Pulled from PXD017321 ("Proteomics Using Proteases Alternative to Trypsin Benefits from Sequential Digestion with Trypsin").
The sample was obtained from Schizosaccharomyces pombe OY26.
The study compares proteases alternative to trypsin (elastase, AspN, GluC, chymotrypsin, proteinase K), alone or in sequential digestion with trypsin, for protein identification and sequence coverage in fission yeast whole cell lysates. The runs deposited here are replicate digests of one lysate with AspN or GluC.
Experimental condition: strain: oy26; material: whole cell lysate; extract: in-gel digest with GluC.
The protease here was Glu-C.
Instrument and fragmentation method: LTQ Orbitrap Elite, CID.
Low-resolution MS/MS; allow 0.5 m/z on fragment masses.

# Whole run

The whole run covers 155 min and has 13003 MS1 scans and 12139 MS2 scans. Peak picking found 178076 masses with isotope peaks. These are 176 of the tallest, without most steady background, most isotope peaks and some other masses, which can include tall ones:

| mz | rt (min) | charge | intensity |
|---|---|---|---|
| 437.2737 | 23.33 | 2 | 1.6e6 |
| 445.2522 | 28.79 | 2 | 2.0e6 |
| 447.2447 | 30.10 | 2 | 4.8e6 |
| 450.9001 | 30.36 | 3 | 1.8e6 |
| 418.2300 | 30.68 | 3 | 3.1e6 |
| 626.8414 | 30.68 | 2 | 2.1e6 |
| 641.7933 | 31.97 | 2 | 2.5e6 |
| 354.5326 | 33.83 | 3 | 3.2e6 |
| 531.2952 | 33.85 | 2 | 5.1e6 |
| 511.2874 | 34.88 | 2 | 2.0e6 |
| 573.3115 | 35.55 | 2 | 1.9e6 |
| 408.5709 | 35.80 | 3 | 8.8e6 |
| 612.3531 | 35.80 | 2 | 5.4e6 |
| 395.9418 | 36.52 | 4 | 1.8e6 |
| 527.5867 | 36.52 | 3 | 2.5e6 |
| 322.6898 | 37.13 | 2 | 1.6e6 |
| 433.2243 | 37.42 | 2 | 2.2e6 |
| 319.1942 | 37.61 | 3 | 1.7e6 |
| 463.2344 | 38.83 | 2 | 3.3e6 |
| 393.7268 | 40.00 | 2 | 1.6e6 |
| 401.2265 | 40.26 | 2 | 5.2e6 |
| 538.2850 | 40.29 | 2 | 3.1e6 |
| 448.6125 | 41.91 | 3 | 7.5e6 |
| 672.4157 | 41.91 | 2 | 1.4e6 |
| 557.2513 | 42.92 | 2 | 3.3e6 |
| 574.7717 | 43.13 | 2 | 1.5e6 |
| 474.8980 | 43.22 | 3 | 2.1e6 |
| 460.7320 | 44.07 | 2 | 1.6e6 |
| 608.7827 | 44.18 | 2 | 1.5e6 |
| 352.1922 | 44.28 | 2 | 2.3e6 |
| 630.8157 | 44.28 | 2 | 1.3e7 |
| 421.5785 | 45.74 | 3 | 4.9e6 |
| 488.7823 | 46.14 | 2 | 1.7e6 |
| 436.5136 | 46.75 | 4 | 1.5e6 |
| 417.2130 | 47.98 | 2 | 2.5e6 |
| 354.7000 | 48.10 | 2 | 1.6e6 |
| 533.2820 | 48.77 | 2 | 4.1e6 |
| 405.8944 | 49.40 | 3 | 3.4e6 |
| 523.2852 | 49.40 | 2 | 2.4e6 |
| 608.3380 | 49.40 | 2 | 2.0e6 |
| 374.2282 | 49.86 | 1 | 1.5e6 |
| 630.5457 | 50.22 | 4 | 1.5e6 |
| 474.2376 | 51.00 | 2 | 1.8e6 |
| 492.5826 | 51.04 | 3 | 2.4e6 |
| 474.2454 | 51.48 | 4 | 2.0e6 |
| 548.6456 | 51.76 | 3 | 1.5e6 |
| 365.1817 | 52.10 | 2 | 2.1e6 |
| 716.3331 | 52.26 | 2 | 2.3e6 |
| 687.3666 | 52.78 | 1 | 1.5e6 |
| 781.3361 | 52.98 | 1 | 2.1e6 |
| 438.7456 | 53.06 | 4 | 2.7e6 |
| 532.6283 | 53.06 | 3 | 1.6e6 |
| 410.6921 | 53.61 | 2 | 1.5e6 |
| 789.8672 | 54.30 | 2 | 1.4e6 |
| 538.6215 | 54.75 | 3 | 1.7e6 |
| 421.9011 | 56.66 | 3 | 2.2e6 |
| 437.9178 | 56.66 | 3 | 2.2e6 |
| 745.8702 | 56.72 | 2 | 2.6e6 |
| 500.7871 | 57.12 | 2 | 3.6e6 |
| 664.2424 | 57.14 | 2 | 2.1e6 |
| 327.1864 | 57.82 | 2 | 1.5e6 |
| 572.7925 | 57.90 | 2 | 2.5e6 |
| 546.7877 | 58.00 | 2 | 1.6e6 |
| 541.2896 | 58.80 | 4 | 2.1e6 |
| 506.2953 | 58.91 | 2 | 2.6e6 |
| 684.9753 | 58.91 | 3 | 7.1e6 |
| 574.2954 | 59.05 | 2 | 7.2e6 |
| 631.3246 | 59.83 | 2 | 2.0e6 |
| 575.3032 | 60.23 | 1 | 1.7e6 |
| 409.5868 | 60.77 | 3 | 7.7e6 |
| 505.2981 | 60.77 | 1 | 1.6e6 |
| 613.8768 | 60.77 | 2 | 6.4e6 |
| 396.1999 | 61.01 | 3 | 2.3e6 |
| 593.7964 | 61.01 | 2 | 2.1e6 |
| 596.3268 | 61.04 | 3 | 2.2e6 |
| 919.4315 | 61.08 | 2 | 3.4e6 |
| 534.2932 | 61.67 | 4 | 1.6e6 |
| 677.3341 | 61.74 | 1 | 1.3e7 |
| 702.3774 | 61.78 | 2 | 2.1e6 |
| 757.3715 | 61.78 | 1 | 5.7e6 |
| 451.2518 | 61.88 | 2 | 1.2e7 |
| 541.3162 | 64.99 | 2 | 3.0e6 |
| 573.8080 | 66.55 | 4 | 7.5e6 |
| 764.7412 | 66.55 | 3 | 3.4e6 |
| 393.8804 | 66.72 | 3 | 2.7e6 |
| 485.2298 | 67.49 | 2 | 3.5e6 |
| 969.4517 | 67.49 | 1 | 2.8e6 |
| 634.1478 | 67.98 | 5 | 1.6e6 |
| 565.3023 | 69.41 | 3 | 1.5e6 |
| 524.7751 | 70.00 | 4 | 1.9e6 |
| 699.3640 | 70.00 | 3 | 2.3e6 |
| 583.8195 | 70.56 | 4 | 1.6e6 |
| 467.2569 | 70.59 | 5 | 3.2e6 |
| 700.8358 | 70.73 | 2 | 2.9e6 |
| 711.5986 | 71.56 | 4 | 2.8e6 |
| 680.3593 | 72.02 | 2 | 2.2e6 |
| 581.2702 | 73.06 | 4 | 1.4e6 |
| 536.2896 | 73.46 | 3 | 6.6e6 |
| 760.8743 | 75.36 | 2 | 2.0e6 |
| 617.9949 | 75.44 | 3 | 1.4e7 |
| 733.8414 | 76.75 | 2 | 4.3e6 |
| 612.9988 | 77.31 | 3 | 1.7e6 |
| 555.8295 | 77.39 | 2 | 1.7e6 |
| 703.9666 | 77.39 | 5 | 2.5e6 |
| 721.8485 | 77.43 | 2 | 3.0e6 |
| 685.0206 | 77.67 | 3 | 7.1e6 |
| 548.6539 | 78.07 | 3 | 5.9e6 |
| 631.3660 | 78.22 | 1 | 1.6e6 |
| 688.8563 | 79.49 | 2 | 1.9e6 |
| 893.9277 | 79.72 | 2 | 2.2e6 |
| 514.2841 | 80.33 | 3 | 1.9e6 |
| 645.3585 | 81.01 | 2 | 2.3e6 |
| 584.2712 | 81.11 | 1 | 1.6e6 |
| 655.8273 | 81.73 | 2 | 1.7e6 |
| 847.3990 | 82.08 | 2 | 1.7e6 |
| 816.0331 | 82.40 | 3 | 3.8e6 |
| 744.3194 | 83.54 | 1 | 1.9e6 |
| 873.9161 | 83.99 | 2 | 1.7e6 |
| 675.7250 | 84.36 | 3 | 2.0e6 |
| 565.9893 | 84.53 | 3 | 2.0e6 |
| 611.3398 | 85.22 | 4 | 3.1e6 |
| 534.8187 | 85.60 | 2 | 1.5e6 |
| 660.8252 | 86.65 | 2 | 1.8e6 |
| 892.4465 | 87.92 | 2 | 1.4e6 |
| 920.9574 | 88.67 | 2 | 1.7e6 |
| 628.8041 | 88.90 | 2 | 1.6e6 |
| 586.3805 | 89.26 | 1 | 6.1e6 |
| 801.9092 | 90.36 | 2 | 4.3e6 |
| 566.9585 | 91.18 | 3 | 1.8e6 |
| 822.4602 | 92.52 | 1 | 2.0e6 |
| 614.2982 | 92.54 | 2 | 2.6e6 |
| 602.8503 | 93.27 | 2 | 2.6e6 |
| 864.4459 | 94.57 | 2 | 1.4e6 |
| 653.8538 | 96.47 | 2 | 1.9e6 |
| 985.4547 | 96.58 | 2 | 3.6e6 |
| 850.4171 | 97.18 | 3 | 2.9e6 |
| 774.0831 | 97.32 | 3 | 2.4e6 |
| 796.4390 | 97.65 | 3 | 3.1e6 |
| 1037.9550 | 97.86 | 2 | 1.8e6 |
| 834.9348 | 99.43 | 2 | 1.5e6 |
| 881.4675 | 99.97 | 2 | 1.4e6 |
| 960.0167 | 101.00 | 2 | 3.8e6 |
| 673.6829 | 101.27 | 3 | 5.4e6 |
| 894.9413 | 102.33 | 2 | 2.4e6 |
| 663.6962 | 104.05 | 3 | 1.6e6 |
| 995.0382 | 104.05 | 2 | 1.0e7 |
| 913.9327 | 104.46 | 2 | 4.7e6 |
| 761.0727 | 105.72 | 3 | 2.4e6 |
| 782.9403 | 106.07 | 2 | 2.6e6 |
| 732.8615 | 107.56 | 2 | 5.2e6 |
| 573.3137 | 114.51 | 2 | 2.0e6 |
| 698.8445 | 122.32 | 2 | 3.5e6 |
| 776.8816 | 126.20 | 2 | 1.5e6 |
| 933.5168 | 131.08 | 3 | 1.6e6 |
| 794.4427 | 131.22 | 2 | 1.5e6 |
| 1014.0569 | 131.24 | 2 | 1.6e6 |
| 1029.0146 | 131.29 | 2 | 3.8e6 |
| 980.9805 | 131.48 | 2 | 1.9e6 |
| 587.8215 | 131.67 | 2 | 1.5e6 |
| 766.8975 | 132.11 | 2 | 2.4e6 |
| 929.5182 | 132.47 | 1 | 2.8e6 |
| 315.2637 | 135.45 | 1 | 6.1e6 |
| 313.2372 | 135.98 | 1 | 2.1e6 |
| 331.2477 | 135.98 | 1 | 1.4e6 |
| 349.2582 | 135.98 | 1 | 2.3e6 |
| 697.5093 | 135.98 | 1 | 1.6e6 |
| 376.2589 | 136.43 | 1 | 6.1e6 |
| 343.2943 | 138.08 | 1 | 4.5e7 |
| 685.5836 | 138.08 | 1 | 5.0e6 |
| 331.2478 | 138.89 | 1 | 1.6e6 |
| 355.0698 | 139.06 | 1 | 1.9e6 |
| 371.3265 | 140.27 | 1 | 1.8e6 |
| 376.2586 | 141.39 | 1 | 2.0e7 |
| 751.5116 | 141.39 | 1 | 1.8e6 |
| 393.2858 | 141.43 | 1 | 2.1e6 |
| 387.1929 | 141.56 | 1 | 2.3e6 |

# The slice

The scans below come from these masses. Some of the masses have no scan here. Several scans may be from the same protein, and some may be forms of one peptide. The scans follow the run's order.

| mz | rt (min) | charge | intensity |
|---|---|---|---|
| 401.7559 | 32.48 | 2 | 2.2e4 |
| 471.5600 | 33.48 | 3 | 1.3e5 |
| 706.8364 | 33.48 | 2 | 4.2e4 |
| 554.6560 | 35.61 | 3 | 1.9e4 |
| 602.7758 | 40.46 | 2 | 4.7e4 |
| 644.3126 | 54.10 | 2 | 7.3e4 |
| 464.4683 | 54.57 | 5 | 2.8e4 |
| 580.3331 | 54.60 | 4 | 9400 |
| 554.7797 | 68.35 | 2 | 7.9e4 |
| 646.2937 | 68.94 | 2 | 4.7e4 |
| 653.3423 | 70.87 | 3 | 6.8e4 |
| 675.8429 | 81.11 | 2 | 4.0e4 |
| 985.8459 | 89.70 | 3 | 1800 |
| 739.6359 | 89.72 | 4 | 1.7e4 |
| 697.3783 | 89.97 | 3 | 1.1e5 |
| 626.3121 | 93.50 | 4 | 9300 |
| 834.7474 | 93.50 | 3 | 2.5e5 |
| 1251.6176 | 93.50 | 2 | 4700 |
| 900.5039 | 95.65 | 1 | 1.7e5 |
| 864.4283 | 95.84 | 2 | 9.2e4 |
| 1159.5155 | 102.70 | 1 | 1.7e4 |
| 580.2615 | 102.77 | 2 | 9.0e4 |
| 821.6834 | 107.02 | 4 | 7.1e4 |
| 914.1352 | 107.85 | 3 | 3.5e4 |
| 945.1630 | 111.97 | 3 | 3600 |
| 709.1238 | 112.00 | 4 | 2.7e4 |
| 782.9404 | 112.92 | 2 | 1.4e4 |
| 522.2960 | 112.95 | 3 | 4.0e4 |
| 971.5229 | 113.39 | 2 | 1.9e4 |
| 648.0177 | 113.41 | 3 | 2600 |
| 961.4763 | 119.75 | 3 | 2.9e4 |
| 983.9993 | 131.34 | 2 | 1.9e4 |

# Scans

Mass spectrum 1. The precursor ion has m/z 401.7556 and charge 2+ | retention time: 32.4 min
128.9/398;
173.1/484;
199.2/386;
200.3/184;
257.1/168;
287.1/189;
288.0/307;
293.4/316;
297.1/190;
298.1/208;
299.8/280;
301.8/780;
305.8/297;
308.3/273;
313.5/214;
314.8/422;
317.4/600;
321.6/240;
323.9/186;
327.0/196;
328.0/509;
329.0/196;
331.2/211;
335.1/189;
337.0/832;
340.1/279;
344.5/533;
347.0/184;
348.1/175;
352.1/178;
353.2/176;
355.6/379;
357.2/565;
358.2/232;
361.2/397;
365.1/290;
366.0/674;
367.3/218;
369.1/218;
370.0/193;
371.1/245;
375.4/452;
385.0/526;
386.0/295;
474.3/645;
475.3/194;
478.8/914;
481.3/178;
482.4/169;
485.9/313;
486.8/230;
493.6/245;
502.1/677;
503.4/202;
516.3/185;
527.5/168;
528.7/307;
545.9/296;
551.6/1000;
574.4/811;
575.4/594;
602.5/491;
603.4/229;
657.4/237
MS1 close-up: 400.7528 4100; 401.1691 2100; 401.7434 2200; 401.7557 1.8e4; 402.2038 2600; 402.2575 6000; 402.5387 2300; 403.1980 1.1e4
Interpreted peaks: none made
Likeliest peptide: no confident match

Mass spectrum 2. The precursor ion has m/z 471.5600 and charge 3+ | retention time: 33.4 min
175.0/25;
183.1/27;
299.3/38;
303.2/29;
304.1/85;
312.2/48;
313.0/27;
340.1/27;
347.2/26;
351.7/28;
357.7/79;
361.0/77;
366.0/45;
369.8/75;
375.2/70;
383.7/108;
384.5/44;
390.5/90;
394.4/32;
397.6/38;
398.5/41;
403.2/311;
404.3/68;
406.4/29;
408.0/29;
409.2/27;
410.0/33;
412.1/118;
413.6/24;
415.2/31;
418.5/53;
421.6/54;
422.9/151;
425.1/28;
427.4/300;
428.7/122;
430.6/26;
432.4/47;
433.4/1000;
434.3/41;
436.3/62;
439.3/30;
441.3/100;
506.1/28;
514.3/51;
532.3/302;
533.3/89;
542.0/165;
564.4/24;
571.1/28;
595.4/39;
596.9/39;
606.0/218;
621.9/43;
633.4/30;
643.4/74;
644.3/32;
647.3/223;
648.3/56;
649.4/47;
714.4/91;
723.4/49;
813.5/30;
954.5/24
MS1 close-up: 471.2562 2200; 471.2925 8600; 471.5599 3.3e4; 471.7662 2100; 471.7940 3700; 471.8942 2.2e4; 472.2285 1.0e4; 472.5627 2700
Interpreted peaks: 303.2 a(3) | 304.1 y(2) | 383.7 b(7)++ | 403.2 y(3) | 404.3 y(3) iso1 | 422.9 b(11)+++ | 427.4 y(11)-H2O+++ | 433.4 y(11)+++ | 441.3 b(8)++ or b(4)-H2O | 514.3 y(4)-H2O | 532.3 y(4) | 533.3 y(4) iso1 | 542.0 y(9)++ | 606.0 y(10)++ | 633.4 b(11)++ | 647.3 y(5) | 648.3 y(5) iso1 | 954.5 y(8)
Likeliest peptide: DSKKGSYDEVRE
Certainty: almost certain, 99%
Protein: Fimbrin (fim1, O59945)

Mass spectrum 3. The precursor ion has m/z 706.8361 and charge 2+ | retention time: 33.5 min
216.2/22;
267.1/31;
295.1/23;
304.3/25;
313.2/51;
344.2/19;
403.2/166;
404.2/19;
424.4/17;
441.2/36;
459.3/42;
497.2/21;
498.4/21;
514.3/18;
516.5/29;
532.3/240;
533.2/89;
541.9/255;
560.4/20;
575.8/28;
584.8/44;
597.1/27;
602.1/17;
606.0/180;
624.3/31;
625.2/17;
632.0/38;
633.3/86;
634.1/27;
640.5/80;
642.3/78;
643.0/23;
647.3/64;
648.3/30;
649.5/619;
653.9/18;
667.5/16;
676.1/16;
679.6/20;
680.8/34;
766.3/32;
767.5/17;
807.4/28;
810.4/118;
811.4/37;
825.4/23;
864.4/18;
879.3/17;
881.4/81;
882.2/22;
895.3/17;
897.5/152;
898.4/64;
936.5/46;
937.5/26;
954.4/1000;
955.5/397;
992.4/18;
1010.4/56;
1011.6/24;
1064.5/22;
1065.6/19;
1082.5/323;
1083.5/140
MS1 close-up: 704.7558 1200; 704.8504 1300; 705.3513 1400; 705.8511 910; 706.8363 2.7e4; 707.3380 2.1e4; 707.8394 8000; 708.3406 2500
Same neutral mass as scan 2, in a different charge state and at about the same time. The peaks in common include that scan's b(11)++, y(2), y(3), y(4), y(5), y(8), y(9)++ and y(10)++.
Interpreted peaks: 304.3 y(2) | 313.2 b(3)-H2O | 403.2 y(3) | 404.2 y(3) iso1 | 459.3 b(4) | 532.3 y(4) | 533.2 y(4) iso1 | 541.9 y(9)++ | 606.0 y(10)++ | 633.3 b(11)++ | 647.3 y(5) | 648.3 y(5) iso1 | 649.5 y(11)++ | 766.3 b(7) | 810.4 y(6) | 811.4 y(6) iso1 | 881.4 b(8) | 882.2 b(8) iso1 | 897.5 y(7) | 898.4 y(7) iso1 | 936.5 y(8)-H2O | 954.4 y(8) | 955.5 y(8) iso1 | 992.4 b(9)-H2O | 1010.4 b(9) | 1011.6 b(9) iso1 | 1064.5 y(9)-H2O | 1082.5 y(9) | 1083.5 y(9) iso1
Likeliest peptide: DSKKGSYDEVRE
Certainty: almost certain, 99%
Protein: Fimbrin (fim1, O59945)

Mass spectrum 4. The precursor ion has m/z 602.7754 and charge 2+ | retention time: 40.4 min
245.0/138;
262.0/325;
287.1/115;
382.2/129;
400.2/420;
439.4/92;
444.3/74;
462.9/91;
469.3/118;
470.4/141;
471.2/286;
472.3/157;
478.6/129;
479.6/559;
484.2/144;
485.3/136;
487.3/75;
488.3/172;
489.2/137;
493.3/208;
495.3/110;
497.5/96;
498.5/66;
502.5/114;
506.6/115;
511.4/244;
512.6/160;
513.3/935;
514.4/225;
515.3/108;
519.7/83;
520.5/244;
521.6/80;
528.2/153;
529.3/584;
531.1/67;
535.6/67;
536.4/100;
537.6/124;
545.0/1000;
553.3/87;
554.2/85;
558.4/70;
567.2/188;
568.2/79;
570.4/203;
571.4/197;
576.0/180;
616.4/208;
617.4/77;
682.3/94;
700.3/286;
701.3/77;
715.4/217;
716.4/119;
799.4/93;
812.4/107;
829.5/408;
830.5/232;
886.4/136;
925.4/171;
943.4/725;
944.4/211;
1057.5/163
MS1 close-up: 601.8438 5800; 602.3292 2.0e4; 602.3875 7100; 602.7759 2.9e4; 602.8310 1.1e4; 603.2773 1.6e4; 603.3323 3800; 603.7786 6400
Interpreted peaks: 262.0 y(2) | 400.2 y(7)++ | 529.3 b(11)++ | 531.1 y(10)++ | 682.3 y(6)-H2O | 700.3 y(6) | 799.4 y(7) | 812.4 b(9)-H2O | 886.4 y(8) | 925.4 b(10)-H2O | 943.4 b(10) | 944.4 b(10) iso1 | 1057.5 b(11)
Likeliest peptide: GSSSSVSHTINE
Certainty: almost certain, 99%
Protein: Fimbrin (fim1, O59945)

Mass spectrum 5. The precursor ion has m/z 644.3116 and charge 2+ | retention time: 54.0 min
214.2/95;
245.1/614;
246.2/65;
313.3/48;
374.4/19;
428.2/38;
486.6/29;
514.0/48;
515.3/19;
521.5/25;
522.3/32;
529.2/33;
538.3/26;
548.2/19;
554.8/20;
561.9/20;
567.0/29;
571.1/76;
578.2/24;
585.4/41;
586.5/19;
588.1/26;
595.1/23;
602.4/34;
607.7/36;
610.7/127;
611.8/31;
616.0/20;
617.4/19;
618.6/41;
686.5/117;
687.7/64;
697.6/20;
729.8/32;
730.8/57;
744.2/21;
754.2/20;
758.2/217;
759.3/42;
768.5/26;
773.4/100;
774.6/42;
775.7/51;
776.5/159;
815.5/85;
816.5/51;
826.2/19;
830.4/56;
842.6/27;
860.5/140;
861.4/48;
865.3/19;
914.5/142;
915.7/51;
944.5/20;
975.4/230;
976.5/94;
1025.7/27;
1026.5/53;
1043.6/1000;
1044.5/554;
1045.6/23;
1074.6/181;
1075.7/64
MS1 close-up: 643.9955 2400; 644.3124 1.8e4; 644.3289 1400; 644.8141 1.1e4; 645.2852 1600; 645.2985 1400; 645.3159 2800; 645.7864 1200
Interpreted peaks: 214.2 b(2) | 245.1 y(2) | 313.3 b(3) | 428.2 b(4) | 515.3 b(5) | 585.4 b(6)-NH3 | 586.5 b(6)-NH3 iso1 | 602.4 b(6) | 686.5 y(6) | 773.4 y(7) | 774.6 y(7) iso1 | 815.5 b(8) | 816.5 b(8) iso1 | 842.6 y(8)-H2O | 860.5 y(8) | 861.4 y(8) iso1 | 914.5 b(9) | 975.4 y(9) | 976.5 y(9) iso1 | 1026.5 b(10)-NH3 | 1043.6 b(10) | 1044.5 b(10) iso1 | 1074.6 y(10) | 1075.7 y(10) iso1
Likeliest peptide: VNVDSSGRVEPE
Certainty: almost certain, 99%
Protein: Fimbrin (fim1, O59945)

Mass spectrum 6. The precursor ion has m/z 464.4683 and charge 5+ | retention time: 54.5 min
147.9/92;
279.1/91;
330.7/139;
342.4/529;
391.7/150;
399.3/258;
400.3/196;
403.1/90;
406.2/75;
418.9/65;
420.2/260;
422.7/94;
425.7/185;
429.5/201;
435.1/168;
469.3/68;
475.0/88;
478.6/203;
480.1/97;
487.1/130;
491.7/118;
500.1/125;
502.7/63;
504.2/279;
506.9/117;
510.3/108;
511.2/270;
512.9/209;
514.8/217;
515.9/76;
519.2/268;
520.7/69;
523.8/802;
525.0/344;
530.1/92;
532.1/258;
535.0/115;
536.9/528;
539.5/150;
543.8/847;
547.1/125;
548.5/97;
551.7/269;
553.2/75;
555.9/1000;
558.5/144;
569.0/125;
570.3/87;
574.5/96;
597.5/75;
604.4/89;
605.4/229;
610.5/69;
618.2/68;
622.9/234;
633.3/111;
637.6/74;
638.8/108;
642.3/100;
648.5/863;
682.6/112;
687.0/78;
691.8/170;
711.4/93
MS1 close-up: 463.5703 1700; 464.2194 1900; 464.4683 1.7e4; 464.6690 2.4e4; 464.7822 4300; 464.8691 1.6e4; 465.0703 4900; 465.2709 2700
Interpreted peaks: 147.9 y(1) | 279.1 y(2) | 511.2 y(4)-H2O | 512.9 b(9)++ | 597.5 b(16)+++ | 618.2 b(11)++ | 682.6 b(12)++ or b(6)
Likeliest peptide: VQKVRAARDPIEGLKKHIME
Certainty: highly likely, 90%
Protein: Pyruvate dehydrogenase E1 component subunit alpha, mitochondrial (pda1, Q10489)

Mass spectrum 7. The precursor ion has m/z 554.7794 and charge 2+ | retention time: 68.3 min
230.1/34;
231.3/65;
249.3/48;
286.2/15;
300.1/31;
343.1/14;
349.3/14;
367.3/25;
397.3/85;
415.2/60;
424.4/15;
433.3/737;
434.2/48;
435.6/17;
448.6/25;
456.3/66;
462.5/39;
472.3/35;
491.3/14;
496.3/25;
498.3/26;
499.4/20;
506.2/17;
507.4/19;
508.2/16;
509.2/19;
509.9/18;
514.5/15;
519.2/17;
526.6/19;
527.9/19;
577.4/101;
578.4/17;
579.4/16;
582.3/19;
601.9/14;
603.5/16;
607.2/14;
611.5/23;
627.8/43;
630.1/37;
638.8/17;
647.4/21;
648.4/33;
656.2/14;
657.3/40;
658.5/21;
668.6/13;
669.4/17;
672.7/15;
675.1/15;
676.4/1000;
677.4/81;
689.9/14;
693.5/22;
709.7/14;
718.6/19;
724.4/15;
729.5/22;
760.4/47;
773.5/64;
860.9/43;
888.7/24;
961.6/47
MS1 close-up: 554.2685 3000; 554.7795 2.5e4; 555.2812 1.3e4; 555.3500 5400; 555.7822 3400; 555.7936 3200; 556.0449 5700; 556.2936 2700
Interpreted peaks: 231.3 y(2)-H2O | 249.3 y(2) | 415.2 y(4)-H2O | 433.3 y(4) | 434.2 y(4) iso1 | 462.5 b(4) | 577.4 b(5) | 578.4 b(5) iso1 | 647.4 y(6) | 648.4 a(6) | 676.4 b(6) | 677.4 b(6) iso1 | 760.4 y(7) | 773.5 b(7) | 961.6 b(9)
Likeliest peptide: GYKIDVPSTE
Certainty: almost certain, 99%
Protein: Pyruvate dehydrogenase E1 component subunit alpha, mitochondrial (pda1, Q10489)

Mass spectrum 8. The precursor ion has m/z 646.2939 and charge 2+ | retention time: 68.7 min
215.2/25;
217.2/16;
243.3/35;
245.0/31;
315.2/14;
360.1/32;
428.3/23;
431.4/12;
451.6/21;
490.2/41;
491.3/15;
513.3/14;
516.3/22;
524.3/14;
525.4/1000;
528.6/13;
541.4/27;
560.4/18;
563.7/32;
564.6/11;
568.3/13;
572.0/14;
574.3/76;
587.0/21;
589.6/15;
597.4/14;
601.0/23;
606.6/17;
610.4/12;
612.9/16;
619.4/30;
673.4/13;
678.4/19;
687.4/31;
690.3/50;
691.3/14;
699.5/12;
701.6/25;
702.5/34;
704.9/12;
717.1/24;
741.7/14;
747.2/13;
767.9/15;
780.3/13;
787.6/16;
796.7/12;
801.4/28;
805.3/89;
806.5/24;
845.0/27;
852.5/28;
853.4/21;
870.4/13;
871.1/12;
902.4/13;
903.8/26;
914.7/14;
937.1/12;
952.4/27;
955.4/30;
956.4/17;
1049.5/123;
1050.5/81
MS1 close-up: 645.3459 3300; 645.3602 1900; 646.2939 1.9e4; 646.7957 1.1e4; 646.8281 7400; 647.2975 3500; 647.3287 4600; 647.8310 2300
Interpreted peaks: 215.2 a(2) | 243.3 b(2) | 490.2 y(4) | 491.3 y(4) iso1 | 525.4 y(9)++ | 574.3 a(5) | 619.4 y(5) | 690.3 y(6) | 691.3 y(6) iso1 | 805.3 y(7) | 806.5 y(7) iso1 | 952.4 y(8) | 1049.5 y(9) | 1050.5 y(9) iso1
Likeliest peptide: IEPFDAEGERE
Certainty: almost certain, 99%
Protein: Fimbrin (fim1, O59945)

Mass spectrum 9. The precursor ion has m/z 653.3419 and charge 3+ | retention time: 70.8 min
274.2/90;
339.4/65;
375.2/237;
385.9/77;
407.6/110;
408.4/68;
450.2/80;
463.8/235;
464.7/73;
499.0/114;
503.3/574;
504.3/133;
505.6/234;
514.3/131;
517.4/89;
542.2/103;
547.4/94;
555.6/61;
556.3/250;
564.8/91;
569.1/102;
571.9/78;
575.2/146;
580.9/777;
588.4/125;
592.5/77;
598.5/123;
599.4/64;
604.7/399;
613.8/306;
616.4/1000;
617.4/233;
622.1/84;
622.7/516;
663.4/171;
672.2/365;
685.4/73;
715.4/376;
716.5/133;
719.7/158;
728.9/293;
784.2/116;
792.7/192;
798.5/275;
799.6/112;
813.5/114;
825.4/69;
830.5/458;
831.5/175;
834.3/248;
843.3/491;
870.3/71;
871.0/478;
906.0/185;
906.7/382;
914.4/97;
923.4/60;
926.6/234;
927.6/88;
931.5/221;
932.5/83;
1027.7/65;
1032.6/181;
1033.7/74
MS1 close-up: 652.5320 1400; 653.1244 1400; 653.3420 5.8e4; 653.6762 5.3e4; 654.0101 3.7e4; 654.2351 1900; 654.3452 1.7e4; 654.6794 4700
Interpreted peaks: 274.2 b(2) | 375.2 y(3) | 463.8 b(8)++ | 503.3 y(4) | 504.3 y(4) iso1 | 514.3 b(9)++ | 564.8 b(10)++ | 571.9 y(10)-H2O++ | 580.9 y(10)++ | 588.4 b(5) | 604.7 b(16)+++ | 616.4 y(5) | 617.4 y(5) iso1 | 622.7 b(11)++ | 672.2 b(12)++ | 685.4 b(6) | 715.4 y(6) | 716.5 y(6) iso1 | 792.7 b(14)++ | 798.5 b(7) | 830.5 y(7) | 831.5 y(7) iso1 | 843.3 y(15)++ | 906.0 b(16)++ | 926.6 b(8) | 927.6 b(8) iso1 | 931.5 y(8) | 932.5 y(8) iso1 | 1027.7 b(9) | 1032.6 y(9) | 1033.7 y(9) iso1
Likeliest peptide: LC(cam)SRAPLQTTDVLQRAE
Certainty: almost certain, 99%
Protein: Fimbrin (fim1, O59945)

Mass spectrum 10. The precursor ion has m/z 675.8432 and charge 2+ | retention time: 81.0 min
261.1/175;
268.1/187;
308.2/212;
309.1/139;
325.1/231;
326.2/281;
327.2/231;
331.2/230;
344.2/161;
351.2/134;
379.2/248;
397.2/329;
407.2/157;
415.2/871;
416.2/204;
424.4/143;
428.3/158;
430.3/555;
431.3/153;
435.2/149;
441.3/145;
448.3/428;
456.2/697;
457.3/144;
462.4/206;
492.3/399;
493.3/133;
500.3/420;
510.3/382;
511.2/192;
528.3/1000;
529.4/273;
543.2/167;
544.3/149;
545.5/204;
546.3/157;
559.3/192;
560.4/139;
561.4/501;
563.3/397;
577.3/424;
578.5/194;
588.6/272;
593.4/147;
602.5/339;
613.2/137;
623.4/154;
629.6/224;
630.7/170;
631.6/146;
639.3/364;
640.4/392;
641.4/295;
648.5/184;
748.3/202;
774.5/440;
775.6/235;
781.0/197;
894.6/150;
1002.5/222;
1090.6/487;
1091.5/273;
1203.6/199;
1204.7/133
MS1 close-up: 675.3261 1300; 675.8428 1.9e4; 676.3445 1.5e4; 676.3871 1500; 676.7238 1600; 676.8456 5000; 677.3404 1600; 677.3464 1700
Against scan 7, this peptide measures about 242.13 Da heavier. Recurring here: that scan's b(4) and b(5). Moved by the same mass: that scan's b(9) to 1203.6 (b(11) here), y(7) to 1002.5 (y(9) here).
Interpreted peaks: 261.1 y(2) | 331.2 b(3)-H2O | 462.4 b(4) | 559.3 b(5)-H2O | 577.3 b(5) | 602.5 b(11)++ | 774.5 y(7) | 775.6 y(7) iso1 | 1002.5 y(9) | 1090.6 b(10) | 1091.5 b(10) iso1 | 1203.6 b(11) | 1204.7 b(11) iso1
Likeliest peptide: GYKIDVPSTEIE
Certainty: almost certain, 98%
Protein: Pyruvate dehydrogenase E1 component subunit alpha, mitochondrial (pda1, Q10489)

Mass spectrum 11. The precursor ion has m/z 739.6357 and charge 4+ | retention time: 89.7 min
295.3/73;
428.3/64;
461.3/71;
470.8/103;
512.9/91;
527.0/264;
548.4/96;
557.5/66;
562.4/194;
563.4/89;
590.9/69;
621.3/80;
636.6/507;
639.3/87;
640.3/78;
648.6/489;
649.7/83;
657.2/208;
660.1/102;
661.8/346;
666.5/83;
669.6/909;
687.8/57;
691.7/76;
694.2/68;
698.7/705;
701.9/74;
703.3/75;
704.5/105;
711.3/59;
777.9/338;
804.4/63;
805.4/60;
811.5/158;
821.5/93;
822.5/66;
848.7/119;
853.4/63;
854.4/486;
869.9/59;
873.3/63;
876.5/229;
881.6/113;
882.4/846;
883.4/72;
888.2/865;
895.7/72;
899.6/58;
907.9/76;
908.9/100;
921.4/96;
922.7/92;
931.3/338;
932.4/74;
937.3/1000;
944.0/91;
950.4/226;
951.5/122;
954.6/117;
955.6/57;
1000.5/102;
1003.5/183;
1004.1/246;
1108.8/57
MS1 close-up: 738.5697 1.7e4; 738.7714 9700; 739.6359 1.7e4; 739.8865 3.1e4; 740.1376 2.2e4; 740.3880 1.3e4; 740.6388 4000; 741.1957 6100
Interpreted peaks: 295.3 y(2) | 527.0 b(9)++ | 562.4 b(10)++ | 590.9 b(11)++ | 621.3 b(5)-H2O | 636.6 b(18)+++ | 639.3 b(5) | 648.6 b(12)++ | 669.6 b(19)+++ | 687.8 b(13)-H2O++ | 853.4 y(7) | 854.4 b(24)+++ | 888.2 b(25)+++ or y(16)++ | 907.9 y(17)-H2O++ | 921.4 b(8)-H2O | 937.3 b(26)+++ or y(26)+++ | 950.4 y(8) | 951.5 y(8) iso1 | 1003.5 b(19)++ | 1108.8 b(21)++
Likeliest peptide: FIKHINSVLAGDPDVGSRVPINTETFE
Certainty: almost certain, 99%
Protein: Fimbrin (fim1, O59945)

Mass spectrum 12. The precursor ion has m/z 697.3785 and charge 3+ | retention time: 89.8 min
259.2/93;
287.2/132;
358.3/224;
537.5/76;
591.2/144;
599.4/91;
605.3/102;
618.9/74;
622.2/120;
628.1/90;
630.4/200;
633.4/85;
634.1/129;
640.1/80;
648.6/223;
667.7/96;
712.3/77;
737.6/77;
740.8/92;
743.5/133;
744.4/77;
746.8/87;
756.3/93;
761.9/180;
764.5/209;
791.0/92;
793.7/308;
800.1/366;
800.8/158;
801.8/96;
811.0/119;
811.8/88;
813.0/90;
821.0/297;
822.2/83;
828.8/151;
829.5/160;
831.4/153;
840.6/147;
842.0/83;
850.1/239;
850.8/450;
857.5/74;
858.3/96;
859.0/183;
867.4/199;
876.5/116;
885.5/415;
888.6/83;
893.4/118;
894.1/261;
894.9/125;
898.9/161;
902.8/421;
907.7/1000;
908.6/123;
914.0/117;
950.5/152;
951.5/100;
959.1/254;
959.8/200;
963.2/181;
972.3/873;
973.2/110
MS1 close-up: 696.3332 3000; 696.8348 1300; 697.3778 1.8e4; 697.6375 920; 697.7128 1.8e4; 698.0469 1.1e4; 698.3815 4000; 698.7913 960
Interpreted peaks: 259.2 a(2) or y(2)-H2O | 287.2 b(2) | 358.3 b(3) | 599.4 b(5) | 605.3 y(5) | 630.4 b(10)++ | 640.1 y(16)+++ | 712.3 b(6) | 737.6 y(12)-H2O++ | 743.5 b(12)++ | 746.8 y(12)++ | 800.1 b(13)++ | 831.4 y(7) | 840.6 b(7) | 850.8 b(14)++ | 902.8 y(15)++ | 907.7 b(15)++ | 959.1 y(16)++ | 972.3 b(16)++
Likeliest peptide: (ac)-MLALKLQKKYPELTNEE
Certainty: almost certain, 99%
Protein: Fimbrin (fim1, O59945)

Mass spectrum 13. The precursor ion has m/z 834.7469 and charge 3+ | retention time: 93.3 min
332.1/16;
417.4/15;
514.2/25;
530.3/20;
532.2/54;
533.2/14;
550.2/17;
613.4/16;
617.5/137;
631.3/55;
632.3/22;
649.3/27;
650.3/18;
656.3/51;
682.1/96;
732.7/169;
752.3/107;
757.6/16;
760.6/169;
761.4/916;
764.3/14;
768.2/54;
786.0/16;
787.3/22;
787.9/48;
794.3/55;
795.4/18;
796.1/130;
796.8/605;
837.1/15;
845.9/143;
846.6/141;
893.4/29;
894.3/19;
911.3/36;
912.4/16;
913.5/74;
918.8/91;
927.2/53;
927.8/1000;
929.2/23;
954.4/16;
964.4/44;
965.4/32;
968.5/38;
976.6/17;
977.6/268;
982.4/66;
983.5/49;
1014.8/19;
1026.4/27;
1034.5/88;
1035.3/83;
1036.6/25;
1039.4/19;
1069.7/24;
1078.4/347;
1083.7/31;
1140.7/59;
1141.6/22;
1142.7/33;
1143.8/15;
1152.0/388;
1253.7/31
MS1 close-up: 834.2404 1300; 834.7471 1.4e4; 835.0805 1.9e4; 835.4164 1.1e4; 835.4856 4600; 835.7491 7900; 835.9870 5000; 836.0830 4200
Interpreted peaks: 532.2 b(5)-H2O | 533.2 b(5)-H2O iso1 | 617.5 y(11)++ | 631.3 b(6)-H2O | 632.3 b(6)-H2O iso1 | 649.3 b(6) | 682.1 y(12)++ | 732.7 y(13)++ | 752.3 y(14)-H2O++ or y(14)-NH3++ | 761.4 y(14)++ | 794.3 b(7)-H2O | 795.4 b(7)-H2O iso1 | 796.8 y(15)++ | 845.9 y(16)++ | 893.4 b(8)-H2O | 894.3 b(8)-H2O iso1 | 911.3 b(8) | 912.4 b(8) iso1 | 918.8 y(17)-H2O++ or y(17)-NH3++ | 927.8 y(17)++ | 982.4 b(9) | 983.5 b(9) iso1 | 1034.5 y(19)++ | 1078.4 y(20)++ or b(20)++ | 1140.7 b(11) | 1141.6 b(11) iso1 | 1152.0 y(21)++
Likeliest peptide: SLFSDVYVAGTEPAYARGRNSLE
Certainty: almost certain, 99%
Protein: Pyruvate dehydrogenase E1 component subunit alpha, mitochondrial (pda1, Q10489)

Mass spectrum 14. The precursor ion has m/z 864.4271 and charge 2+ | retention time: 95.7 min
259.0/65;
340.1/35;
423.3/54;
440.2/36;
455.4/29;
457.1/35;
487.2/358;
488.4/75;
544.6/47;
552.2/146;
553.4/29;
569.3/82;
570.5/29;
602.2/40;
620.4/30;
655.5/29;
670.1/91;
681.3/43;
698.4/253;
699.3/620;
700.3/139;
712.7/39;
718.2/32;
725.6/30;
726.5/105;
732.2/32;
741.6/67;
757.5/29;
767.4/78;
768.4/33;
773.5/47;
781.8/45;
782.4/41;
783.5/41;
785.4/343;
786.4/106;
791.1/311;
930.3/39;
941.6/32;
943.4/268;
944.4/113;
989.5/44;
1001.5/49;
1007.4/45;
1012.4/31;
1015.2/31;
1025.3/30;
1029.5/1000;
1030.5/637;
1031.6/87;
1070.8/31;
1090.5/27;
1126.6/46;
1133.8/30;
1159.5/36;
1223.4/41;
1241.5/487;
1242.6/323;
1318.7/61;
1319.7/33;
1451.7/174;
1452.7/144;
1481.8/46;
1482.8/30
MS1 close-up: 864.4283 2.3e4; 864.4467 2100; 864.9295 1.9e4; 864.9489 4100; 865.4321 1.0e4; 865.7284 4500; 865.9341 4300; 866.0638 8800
Interpreted peaks: 259.0 y(2)-H2O | 423.3 b(4)-NH3 | 440.2 b(4) | 487.2 y(4) | 488.4 y(4) iso1 | 552.2 b(5)-NH3 | 553.4 b(5)-NH3 iso1 | 569.3 b(5) | 570.5 b(5) iso1 | 602.2 y(5) | 670.1 b(12)++ | 698.4 b(6) | 699.3 y(6) | 700.3 y(6) iso1 | 726.5 b(13)++ | 767.4 b(7)-H2O | 785.4 b(7) | 786.4 b(7) iso1 | 791.1 b(14)++ | 943.4 y(8) | 944.4 y(8) iso1 | 1001.5 a(9) | 1029.5 b(9) | 1126.6 b(10) | 1159.5 y(10) | 1241.5 b(11) | 1242.6 b(11) iso1 | 1451.7 b(13) | 1452.7 b(13) iso1
Likeliest peptide: VRIAEESPFPDPIEE
Certainty: almost certain, 99%
Protein: Pyruvate dehydrogenase E1 component subunit alpha, mitochondrial (pda1, Q10489)

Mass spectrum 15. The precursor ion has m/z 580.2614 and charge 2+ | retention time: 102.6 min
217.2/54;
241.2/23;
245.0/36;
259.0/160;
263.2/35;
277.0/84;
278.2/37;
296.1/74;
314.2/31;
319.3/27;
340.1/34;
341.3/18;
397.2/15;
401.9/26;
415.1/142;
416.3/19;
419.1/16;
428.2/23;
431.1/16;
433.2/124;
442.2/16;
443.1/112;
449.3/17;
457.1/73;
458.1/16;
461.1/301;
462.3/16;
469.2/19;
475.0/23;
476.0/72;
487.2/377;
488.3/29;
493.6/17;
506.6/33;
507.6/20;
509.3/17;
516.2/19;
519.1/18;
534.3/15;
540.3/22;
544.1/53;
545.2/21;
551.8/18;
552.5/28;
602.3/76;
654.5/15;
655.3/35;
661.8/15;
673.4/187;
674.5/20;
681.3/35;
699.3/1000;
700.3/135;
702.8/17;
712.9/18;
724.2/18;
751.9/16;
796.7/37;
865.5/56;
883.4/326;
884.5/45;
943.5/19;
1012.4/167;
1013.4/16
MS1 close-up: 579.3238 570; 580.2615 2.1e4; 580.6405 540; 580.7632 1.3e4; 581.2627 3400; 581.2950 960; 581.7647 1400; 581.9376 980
Relative to scan 14, the neutral mass is about 568.33 Da lighter. Recurring here: scan 14's y(4), y(5) and y(6). Moved by the same mass: scan 14's b(7) to 217.2 (b(2) here), b(9) to 461.1 (b(4) here), b(11) to 673.4 (b(6) here), b(13) to 883.4 (b(8) here).
Interpreted peaks: 217.2 b(2) | 259.0 y(2)-H2O | 277.0 y(2) | 296.1 b(3)-H2O | 314.2 b(3) | 433.2 a(4) | 443.1 b(4)-H2O | 461.1 b(4) | 462.3 b(4) iso1 | 487.2 y(4) | 488.3 y(4) iso1 | 540.3 b(5)-H2O | 602.3 y(5) | 655.3 b(6)-H2O | 673.4 b(6) | 674.5 b(6) iso1 | 681.3 y(6)-H2O | 699.3 y(6) | 700.3 y(6) iso1 | 883.4 b(8) | 884.5 b(8) iso1 | 1012.4 b(9) | 1013.4 b(9) iso1
Likeliest peptide: ESPFPDPIEE
Certainty: almost certain, 99%
Protein: Pyruvate dehydrogenase E1 component subunit alpha, mitochondrial (pda1, Q10489)

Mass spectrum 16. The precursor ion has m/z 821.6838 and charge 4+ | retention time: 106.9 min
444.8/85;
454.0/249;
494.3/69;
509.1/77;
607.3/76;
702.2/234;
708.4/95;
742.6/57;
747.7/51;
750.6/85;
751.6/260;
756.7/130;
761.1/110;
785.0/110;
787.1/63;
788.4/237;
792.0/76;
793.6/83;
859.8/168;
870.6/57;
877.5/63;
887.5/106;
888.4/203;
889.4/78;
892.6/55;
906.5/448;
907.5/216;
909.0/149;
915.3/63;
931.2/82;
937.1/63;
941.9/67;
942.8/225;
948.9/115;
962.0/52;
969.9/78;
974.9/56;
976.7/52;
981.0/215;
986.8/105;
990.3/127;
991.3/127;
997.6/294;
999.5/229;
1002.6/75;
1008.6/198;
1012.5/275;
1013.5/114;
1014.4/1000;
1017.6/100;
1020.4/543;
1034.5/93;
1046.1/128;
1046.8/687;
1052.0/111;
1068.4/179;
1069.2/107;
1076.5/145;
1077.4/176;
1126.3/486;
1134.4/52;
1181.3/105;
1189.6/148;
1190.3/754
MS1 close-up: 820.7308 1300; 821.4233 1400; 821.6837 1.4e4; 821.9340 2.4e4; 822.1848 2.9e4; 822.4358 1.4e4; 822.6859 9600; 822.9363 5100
Interpreted peaks: 454.0 y(8)++ | 494.3 y(4) | 607.3 y(5) | 702.2 b(12)++ | 708.4 y(6) | 751.6 b(13)++ | 785.0 y(21)+++ | 793.6 b(21)+++ | 859.8 b(23)+++ | 888.4 y(8)-H2O | 906.5 y(8) | 907.5 y(8) iso1 | 931.2 b(25)+++ | 999.5 y(18)++ | 1002.6 b(18)-H2O++ | 1017.6 y(9)-NH3 | 1034.5 y(9) | 1068.4 b(19)++ | 1189.6 b(21)++
Likeliest peptide: ILTLTDQFNKLDVDGKGYLDQPTTIKAFE
Certainty: almost certain, 99%
Protein: Fimbrin (fim1, O59945)

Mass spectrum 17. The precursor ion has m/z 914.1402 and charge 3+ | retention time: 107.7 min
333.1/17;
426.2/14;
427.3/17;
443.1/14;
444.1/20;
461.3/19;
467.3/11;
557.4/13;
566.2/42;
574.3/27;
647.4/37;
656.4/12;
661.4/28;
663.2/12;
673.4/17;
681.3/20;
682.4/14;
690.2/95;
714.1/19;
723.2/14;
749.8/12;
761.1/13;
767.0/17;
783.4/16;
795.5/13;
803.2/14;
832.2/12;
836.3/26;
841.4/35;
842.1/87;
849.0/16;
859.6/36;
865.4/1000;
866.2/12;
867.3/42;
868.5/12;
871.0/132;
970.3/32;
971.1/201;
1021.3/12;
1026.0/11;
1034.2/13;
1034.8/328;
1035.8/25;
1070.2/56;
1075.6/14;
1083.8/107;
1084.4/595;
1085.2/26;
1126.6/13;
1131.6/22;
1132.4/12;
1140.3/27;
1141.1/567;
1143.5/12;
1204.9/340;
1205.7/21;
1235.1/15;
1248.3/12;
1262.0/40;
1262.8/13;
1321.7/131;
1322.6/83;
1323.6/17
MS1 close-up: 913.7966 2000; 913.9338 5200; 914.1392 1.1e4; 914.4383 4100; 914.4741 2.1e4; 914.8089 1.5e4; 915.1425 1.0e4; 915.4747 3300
Interpreted peaks: 444.1 y(4)-NH3 | 574.3 y(5) | 690.2 b(18)+++ | 865.4 b(23)+++ | 1034.8 b(18)++ | 1084.4 b(19)++ | 1131.6 b(20)-H2O++ | 1141.1 b(20)++ | 1204.9 b(21)++ | 1262.0 b(22)++
Likeliest peptide: LC(cam)SRAPLQTTDVLQRAEQVLQNAE
Certainty: highly likely, 90%
Protein: Fimbrin (fim1, O59945)

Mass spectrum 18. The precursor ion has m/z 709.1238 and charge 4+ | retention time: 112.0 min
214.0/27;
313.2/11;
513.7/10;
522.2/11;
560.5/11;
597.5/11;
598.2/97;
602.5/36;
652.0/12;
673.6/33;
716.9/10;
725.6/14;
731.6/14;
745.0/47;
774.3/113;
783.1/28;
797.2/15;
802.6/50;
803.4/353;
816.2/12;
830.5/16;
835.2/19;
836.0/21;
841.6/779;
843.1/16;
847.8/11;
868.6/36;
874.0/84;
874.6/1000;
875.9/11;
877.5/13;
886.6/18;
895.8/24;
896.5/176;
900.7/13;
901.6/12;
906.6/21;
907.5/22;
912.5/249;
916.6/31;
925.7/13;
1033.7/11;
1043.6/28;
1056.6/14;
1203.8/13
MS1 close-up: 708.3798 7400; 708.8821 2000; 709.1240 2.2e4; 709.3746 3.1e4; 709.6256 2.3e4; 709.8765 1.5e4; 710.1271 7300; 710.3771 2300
Interpreted peaks: 214.0 b(2) | 673.6 y(6) | 745.0 y(20)+++ | 783.1 y(14)++ | 841.6 y(23)+++ | 868.6 y(8)-H2O | 874.6 y(24)+++ | 912.5 y(25)+++ | 1043.6 b(10)
Likeliest peptide: VNVDSSGRVEPEDFVGIFNVLKKGVE
Certainty: almost certain, 99%
Protein: Fimbrin (fim1, O59945)

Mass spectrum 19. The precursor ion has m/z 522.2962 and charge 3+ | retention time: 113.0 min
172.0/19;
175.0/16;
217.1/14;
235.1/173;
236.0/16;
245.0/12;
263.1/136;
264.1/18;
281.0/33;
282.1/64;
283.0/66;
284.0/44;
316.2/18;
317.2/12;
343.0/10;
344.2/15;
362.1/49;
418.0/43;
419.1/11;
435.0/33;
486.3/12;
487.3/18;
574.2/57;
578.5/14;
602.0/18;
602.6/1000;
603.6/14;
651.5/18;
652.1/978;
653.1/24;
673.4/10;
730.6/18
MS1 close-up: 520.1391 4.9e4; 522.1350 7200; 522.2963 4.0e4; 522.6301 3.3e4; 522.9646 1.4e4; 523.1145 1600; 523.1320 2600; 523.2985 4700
Interpreted peaks: 235.1 a(2) | 263.1 b(2) | 281.0 y(5)++ | 362.1 b(3) | 574.2 y(10)++ | 602.6 y(11)++ | 652.1 y(12)++
Likeliest peptide: DFVGIFNVLKKGVE
Certainty: highly likely, 90%
Protein: Fimbrin (fim1, O59945)

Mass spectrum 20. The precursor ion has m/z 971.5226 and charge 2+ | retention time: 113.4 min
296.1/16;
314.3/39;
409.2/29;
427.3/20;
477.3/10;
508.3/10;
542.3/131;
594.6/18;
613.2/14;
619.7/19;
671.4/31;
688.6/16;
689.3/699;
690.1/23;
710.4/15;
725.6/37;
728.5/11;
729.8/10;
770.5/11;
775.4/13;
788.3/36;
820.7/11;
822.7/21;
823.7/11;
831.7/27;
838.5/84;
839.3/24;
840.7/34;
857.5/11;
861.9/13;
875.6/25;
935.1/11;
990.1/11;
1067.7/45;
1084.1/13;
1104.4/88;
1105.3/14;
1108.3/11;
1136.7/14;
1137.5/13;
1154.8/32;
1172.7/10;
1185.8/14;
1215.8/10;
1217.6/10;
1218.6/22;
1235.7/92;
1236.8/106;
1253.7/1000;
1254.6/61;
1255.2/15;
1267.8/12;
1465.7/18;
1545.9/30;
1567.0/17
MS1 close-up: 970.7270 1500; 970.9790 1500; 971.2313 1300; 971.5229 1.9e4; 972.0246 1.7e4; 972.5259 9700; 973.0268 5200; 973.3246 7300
Interpreted peaks: 671.4 y(6)-H2O | 689.3 y(6) | 690.1 y(6) iso1 | 725.6 b(7) | 788.3 y(7) | 838.5 b(8) | 839.3 b(8) iso1 | 840.7 b(16)++ | 875.6 y(8) | 1067.7 b(10) | 1104.4 y(10) | 1105.3 y(10) iso1 | 1154.8 b(11) | 1235.7 b(12)-H2O | 1236.8 b(12)-NH3 | 1253.7 b(12) | 1254.6 b(12) iso1 | 1545.9 y(14)
Likeliest peptide: GLILSKLINDSVPDTIDE
Certainty: almost certain, 99%
Protein: Fimbrin (fim1, O59945)

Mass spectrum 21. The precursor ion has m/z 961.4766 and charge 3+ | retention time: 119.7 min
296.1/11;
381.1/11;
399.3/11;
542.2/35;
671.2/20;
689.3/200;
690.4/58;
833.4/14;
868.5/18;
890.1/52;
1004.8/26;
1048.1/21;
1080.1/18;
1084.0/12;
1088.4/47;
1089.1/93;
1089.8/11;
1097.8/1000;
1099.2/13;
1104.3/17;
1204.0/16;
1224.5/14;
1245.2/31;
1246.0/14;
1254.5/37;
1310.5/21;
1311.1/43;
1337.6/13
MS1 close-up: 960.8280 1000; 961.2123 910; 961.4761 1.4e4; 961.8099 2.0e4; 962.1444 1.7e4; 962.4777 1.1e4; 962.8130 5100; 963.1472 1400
Interpreted peaks: 689.3 y(6) | 690.4 y(6) iso1 | 890.1 b(15)++ | 1004.8 b(17)++ | 1048.1 b(18)++ | 1088.4 b(19)-H2O++ | 1097.8 b(19)++ | 1224.5 b(10) | 1245.2 b(22)-H2O++ | 1254.5 b(22)++ | 1311.1 b(23)++ | 1337.6 b(11)
Likeliest peptide: FFDQC(cam)KDGLILSKLINDSVPDTIDE
Certainty: highly likely, 90%
Protein: Fimbrin (fim1, O59945)

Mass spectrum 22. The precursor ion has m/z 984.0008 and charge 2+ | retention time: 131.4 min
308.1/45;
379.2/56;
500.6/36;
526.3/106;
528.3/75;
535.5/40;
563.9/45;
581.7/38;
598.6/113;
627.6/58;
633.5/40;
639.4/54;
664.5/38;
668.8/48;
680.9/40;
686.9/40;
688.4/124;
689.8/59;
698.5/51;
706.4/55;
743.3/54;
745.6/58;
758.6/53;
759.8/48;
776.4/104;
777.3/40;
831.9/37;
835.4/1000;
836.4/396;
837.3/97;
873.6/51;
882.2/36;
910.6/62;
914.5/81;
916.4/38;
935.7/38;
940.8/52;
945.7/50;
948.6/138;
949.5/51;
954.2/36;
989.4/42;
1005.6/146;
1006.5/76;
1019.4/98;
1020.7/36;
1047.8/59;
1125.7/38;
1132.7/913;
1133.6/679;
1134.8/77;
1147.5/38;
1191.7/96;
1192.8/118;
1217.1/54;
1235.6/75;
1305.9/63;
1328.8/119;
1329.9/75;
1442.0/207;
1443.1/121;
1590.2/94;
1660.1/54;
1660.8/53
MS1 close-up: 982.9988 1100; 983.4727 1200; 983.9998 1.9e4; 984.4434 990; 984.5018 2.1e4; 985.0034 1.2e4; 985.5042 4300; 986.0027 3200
Interpreted peaks: 308.1 y(2) | 379.2 y(3) | 526.3 y(4) | 639.4 y(5) | 776.4 b(7) | 777.3 b(7) iso1 | 835.4 y(7) | 836.4 y(7) iso1 | 948.6 y(8) | 949.5 y(8) iso1 | 1005.6 y(9) | 1006.5 y(9) iso1 | 1019.4 b(9) | 1132.7 b(10) | 1133.6 b(10) iso1 | 1191.7 y(10) | 1328.8 b(12) | 1329.9 b(12) iso1 | 1442.0 b(13) | 1443.1 b(13) iso1 | 1660.1 b(15)
Likeliest peptide: AFNMAKLWGLPVIFAC(cam)E
Certainty: almost certain, 99%
Protein: Pyruvate dehydrogenase E1 component subunit alpha, mitochondrial (pda1, Q10489)

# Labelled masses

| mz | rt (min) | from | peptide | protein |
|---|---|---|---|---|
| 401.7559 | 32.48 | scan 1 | unknown | - |
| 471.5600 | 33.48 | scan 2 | DSKKGSYDEVRE | fim1 |
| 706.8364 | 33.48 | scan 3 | DSKKGSYDEVRE | fim1 |
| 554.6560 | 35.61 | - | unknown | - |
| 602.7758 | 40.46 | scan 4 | GSSSSVSHTINE | fim1 |
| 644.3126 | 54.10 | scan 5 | VNVDSSGRVEPE | fim1 |
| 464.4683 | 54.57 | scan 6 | VQKVRAARDPIEGLKKHIME | pda1 |
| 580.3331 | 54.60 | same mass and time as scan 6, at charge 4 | VQKVRAARDPIEGLKKHIME | pda1 |
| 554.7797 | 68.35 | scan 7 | GYKIDVPSTE | pda1 |
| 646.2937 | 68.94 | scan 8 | IEPFDAEGERE | fim1 |
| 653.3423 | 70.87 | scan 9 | LC(cam)SRAPLQTTDVLQRAE | fim1 |
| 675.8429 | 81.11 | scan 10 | GYKIDVPSTEIE | pda1 |
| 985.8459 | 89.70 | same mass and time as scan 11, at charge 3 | FIKHINSVLAGDPDVGSRVPINTETFE | fim1 |
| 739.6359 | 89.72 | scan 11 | FIKHINSVLAGDPDVGSRVPINTETFE | fim1 |
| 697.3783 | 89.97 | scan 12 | (ac)-MLALKLQKKYPELTNEE | fim1 |
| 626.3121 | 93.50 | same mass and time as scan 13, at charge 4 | SLFSDVYVAGTEPAYARGRNSLE | pda1 |
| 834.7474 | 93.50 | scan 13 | SLFSDVYVAGTEPAYARGRNSLE | pda1 |
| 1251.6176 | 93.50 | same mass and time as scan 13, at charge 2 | SLFSDVYVAGTEPAYARGRNSLE | pda1 |
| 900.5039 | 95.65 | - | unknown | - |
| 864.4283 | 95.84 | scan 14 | VRIAEESPFPDPIEE | pda1 |
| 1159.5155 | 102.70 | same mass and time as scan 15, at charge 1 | ESPFPDPIEE | pda1 |
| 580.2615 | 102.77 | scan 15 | ESPFPDPIEE | pda1 |
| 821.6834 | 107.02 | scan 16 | ILTLTDQFNKLDVDGKGYLDQPTTIKAFE | fim1 |
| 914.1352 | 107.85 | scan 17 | LC(cam)SRAPLQTTDVLQRAEQVLQNAE | fim1 |
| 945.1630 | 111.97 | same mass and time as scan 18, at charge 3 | VNVDSSGRVEPEDFVGIFNVLKKGVE | fim1 |
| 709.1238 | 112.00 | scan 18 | VNVDSSGRVEPEDFVGIFNVLKKGVE | fim1 |
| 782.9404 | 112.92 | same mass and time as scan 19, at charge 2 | DFVGIFNVLKKGVE | fim1 |
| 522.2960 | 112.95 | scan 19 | DFVGIFNVLKKGVE | fim1 |
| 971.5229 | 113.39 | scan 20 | GLILSKLINDSVPDTIDE | fim1 |
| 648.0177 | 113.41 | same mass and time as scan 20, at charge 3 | GLILSKLINDSVPDTIDE | fim1 |
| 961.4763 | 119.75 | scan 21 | FFDQC(cam)KDGLILSKLINDSVPDTIDE | fim1 |
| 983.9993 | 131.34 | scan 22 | AFNMAKLWGLPVIFAC(cam)E | pda1 |

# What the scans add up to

- Scans 2, 3, 4, 5, 8, 9, 11, 12, 16, 17, 18, 19, 20 and 21: 13 peptides of Fimbrin (fim1, O59945). These scans cover residues 1-58, 63-88, 101-112, 118-169, 308-331 and 377-387 of its 614 residues.
- Scans 6, 7, 10, 13, 14, 15 and 22: 7 peptides of Pyruvate dehydrogenase E1 component subunit alpha, mitochondrial (pda1, Q10489). These scans cover residues 61-72, 224-240, 324-343 and 367-404 of its 409 residues.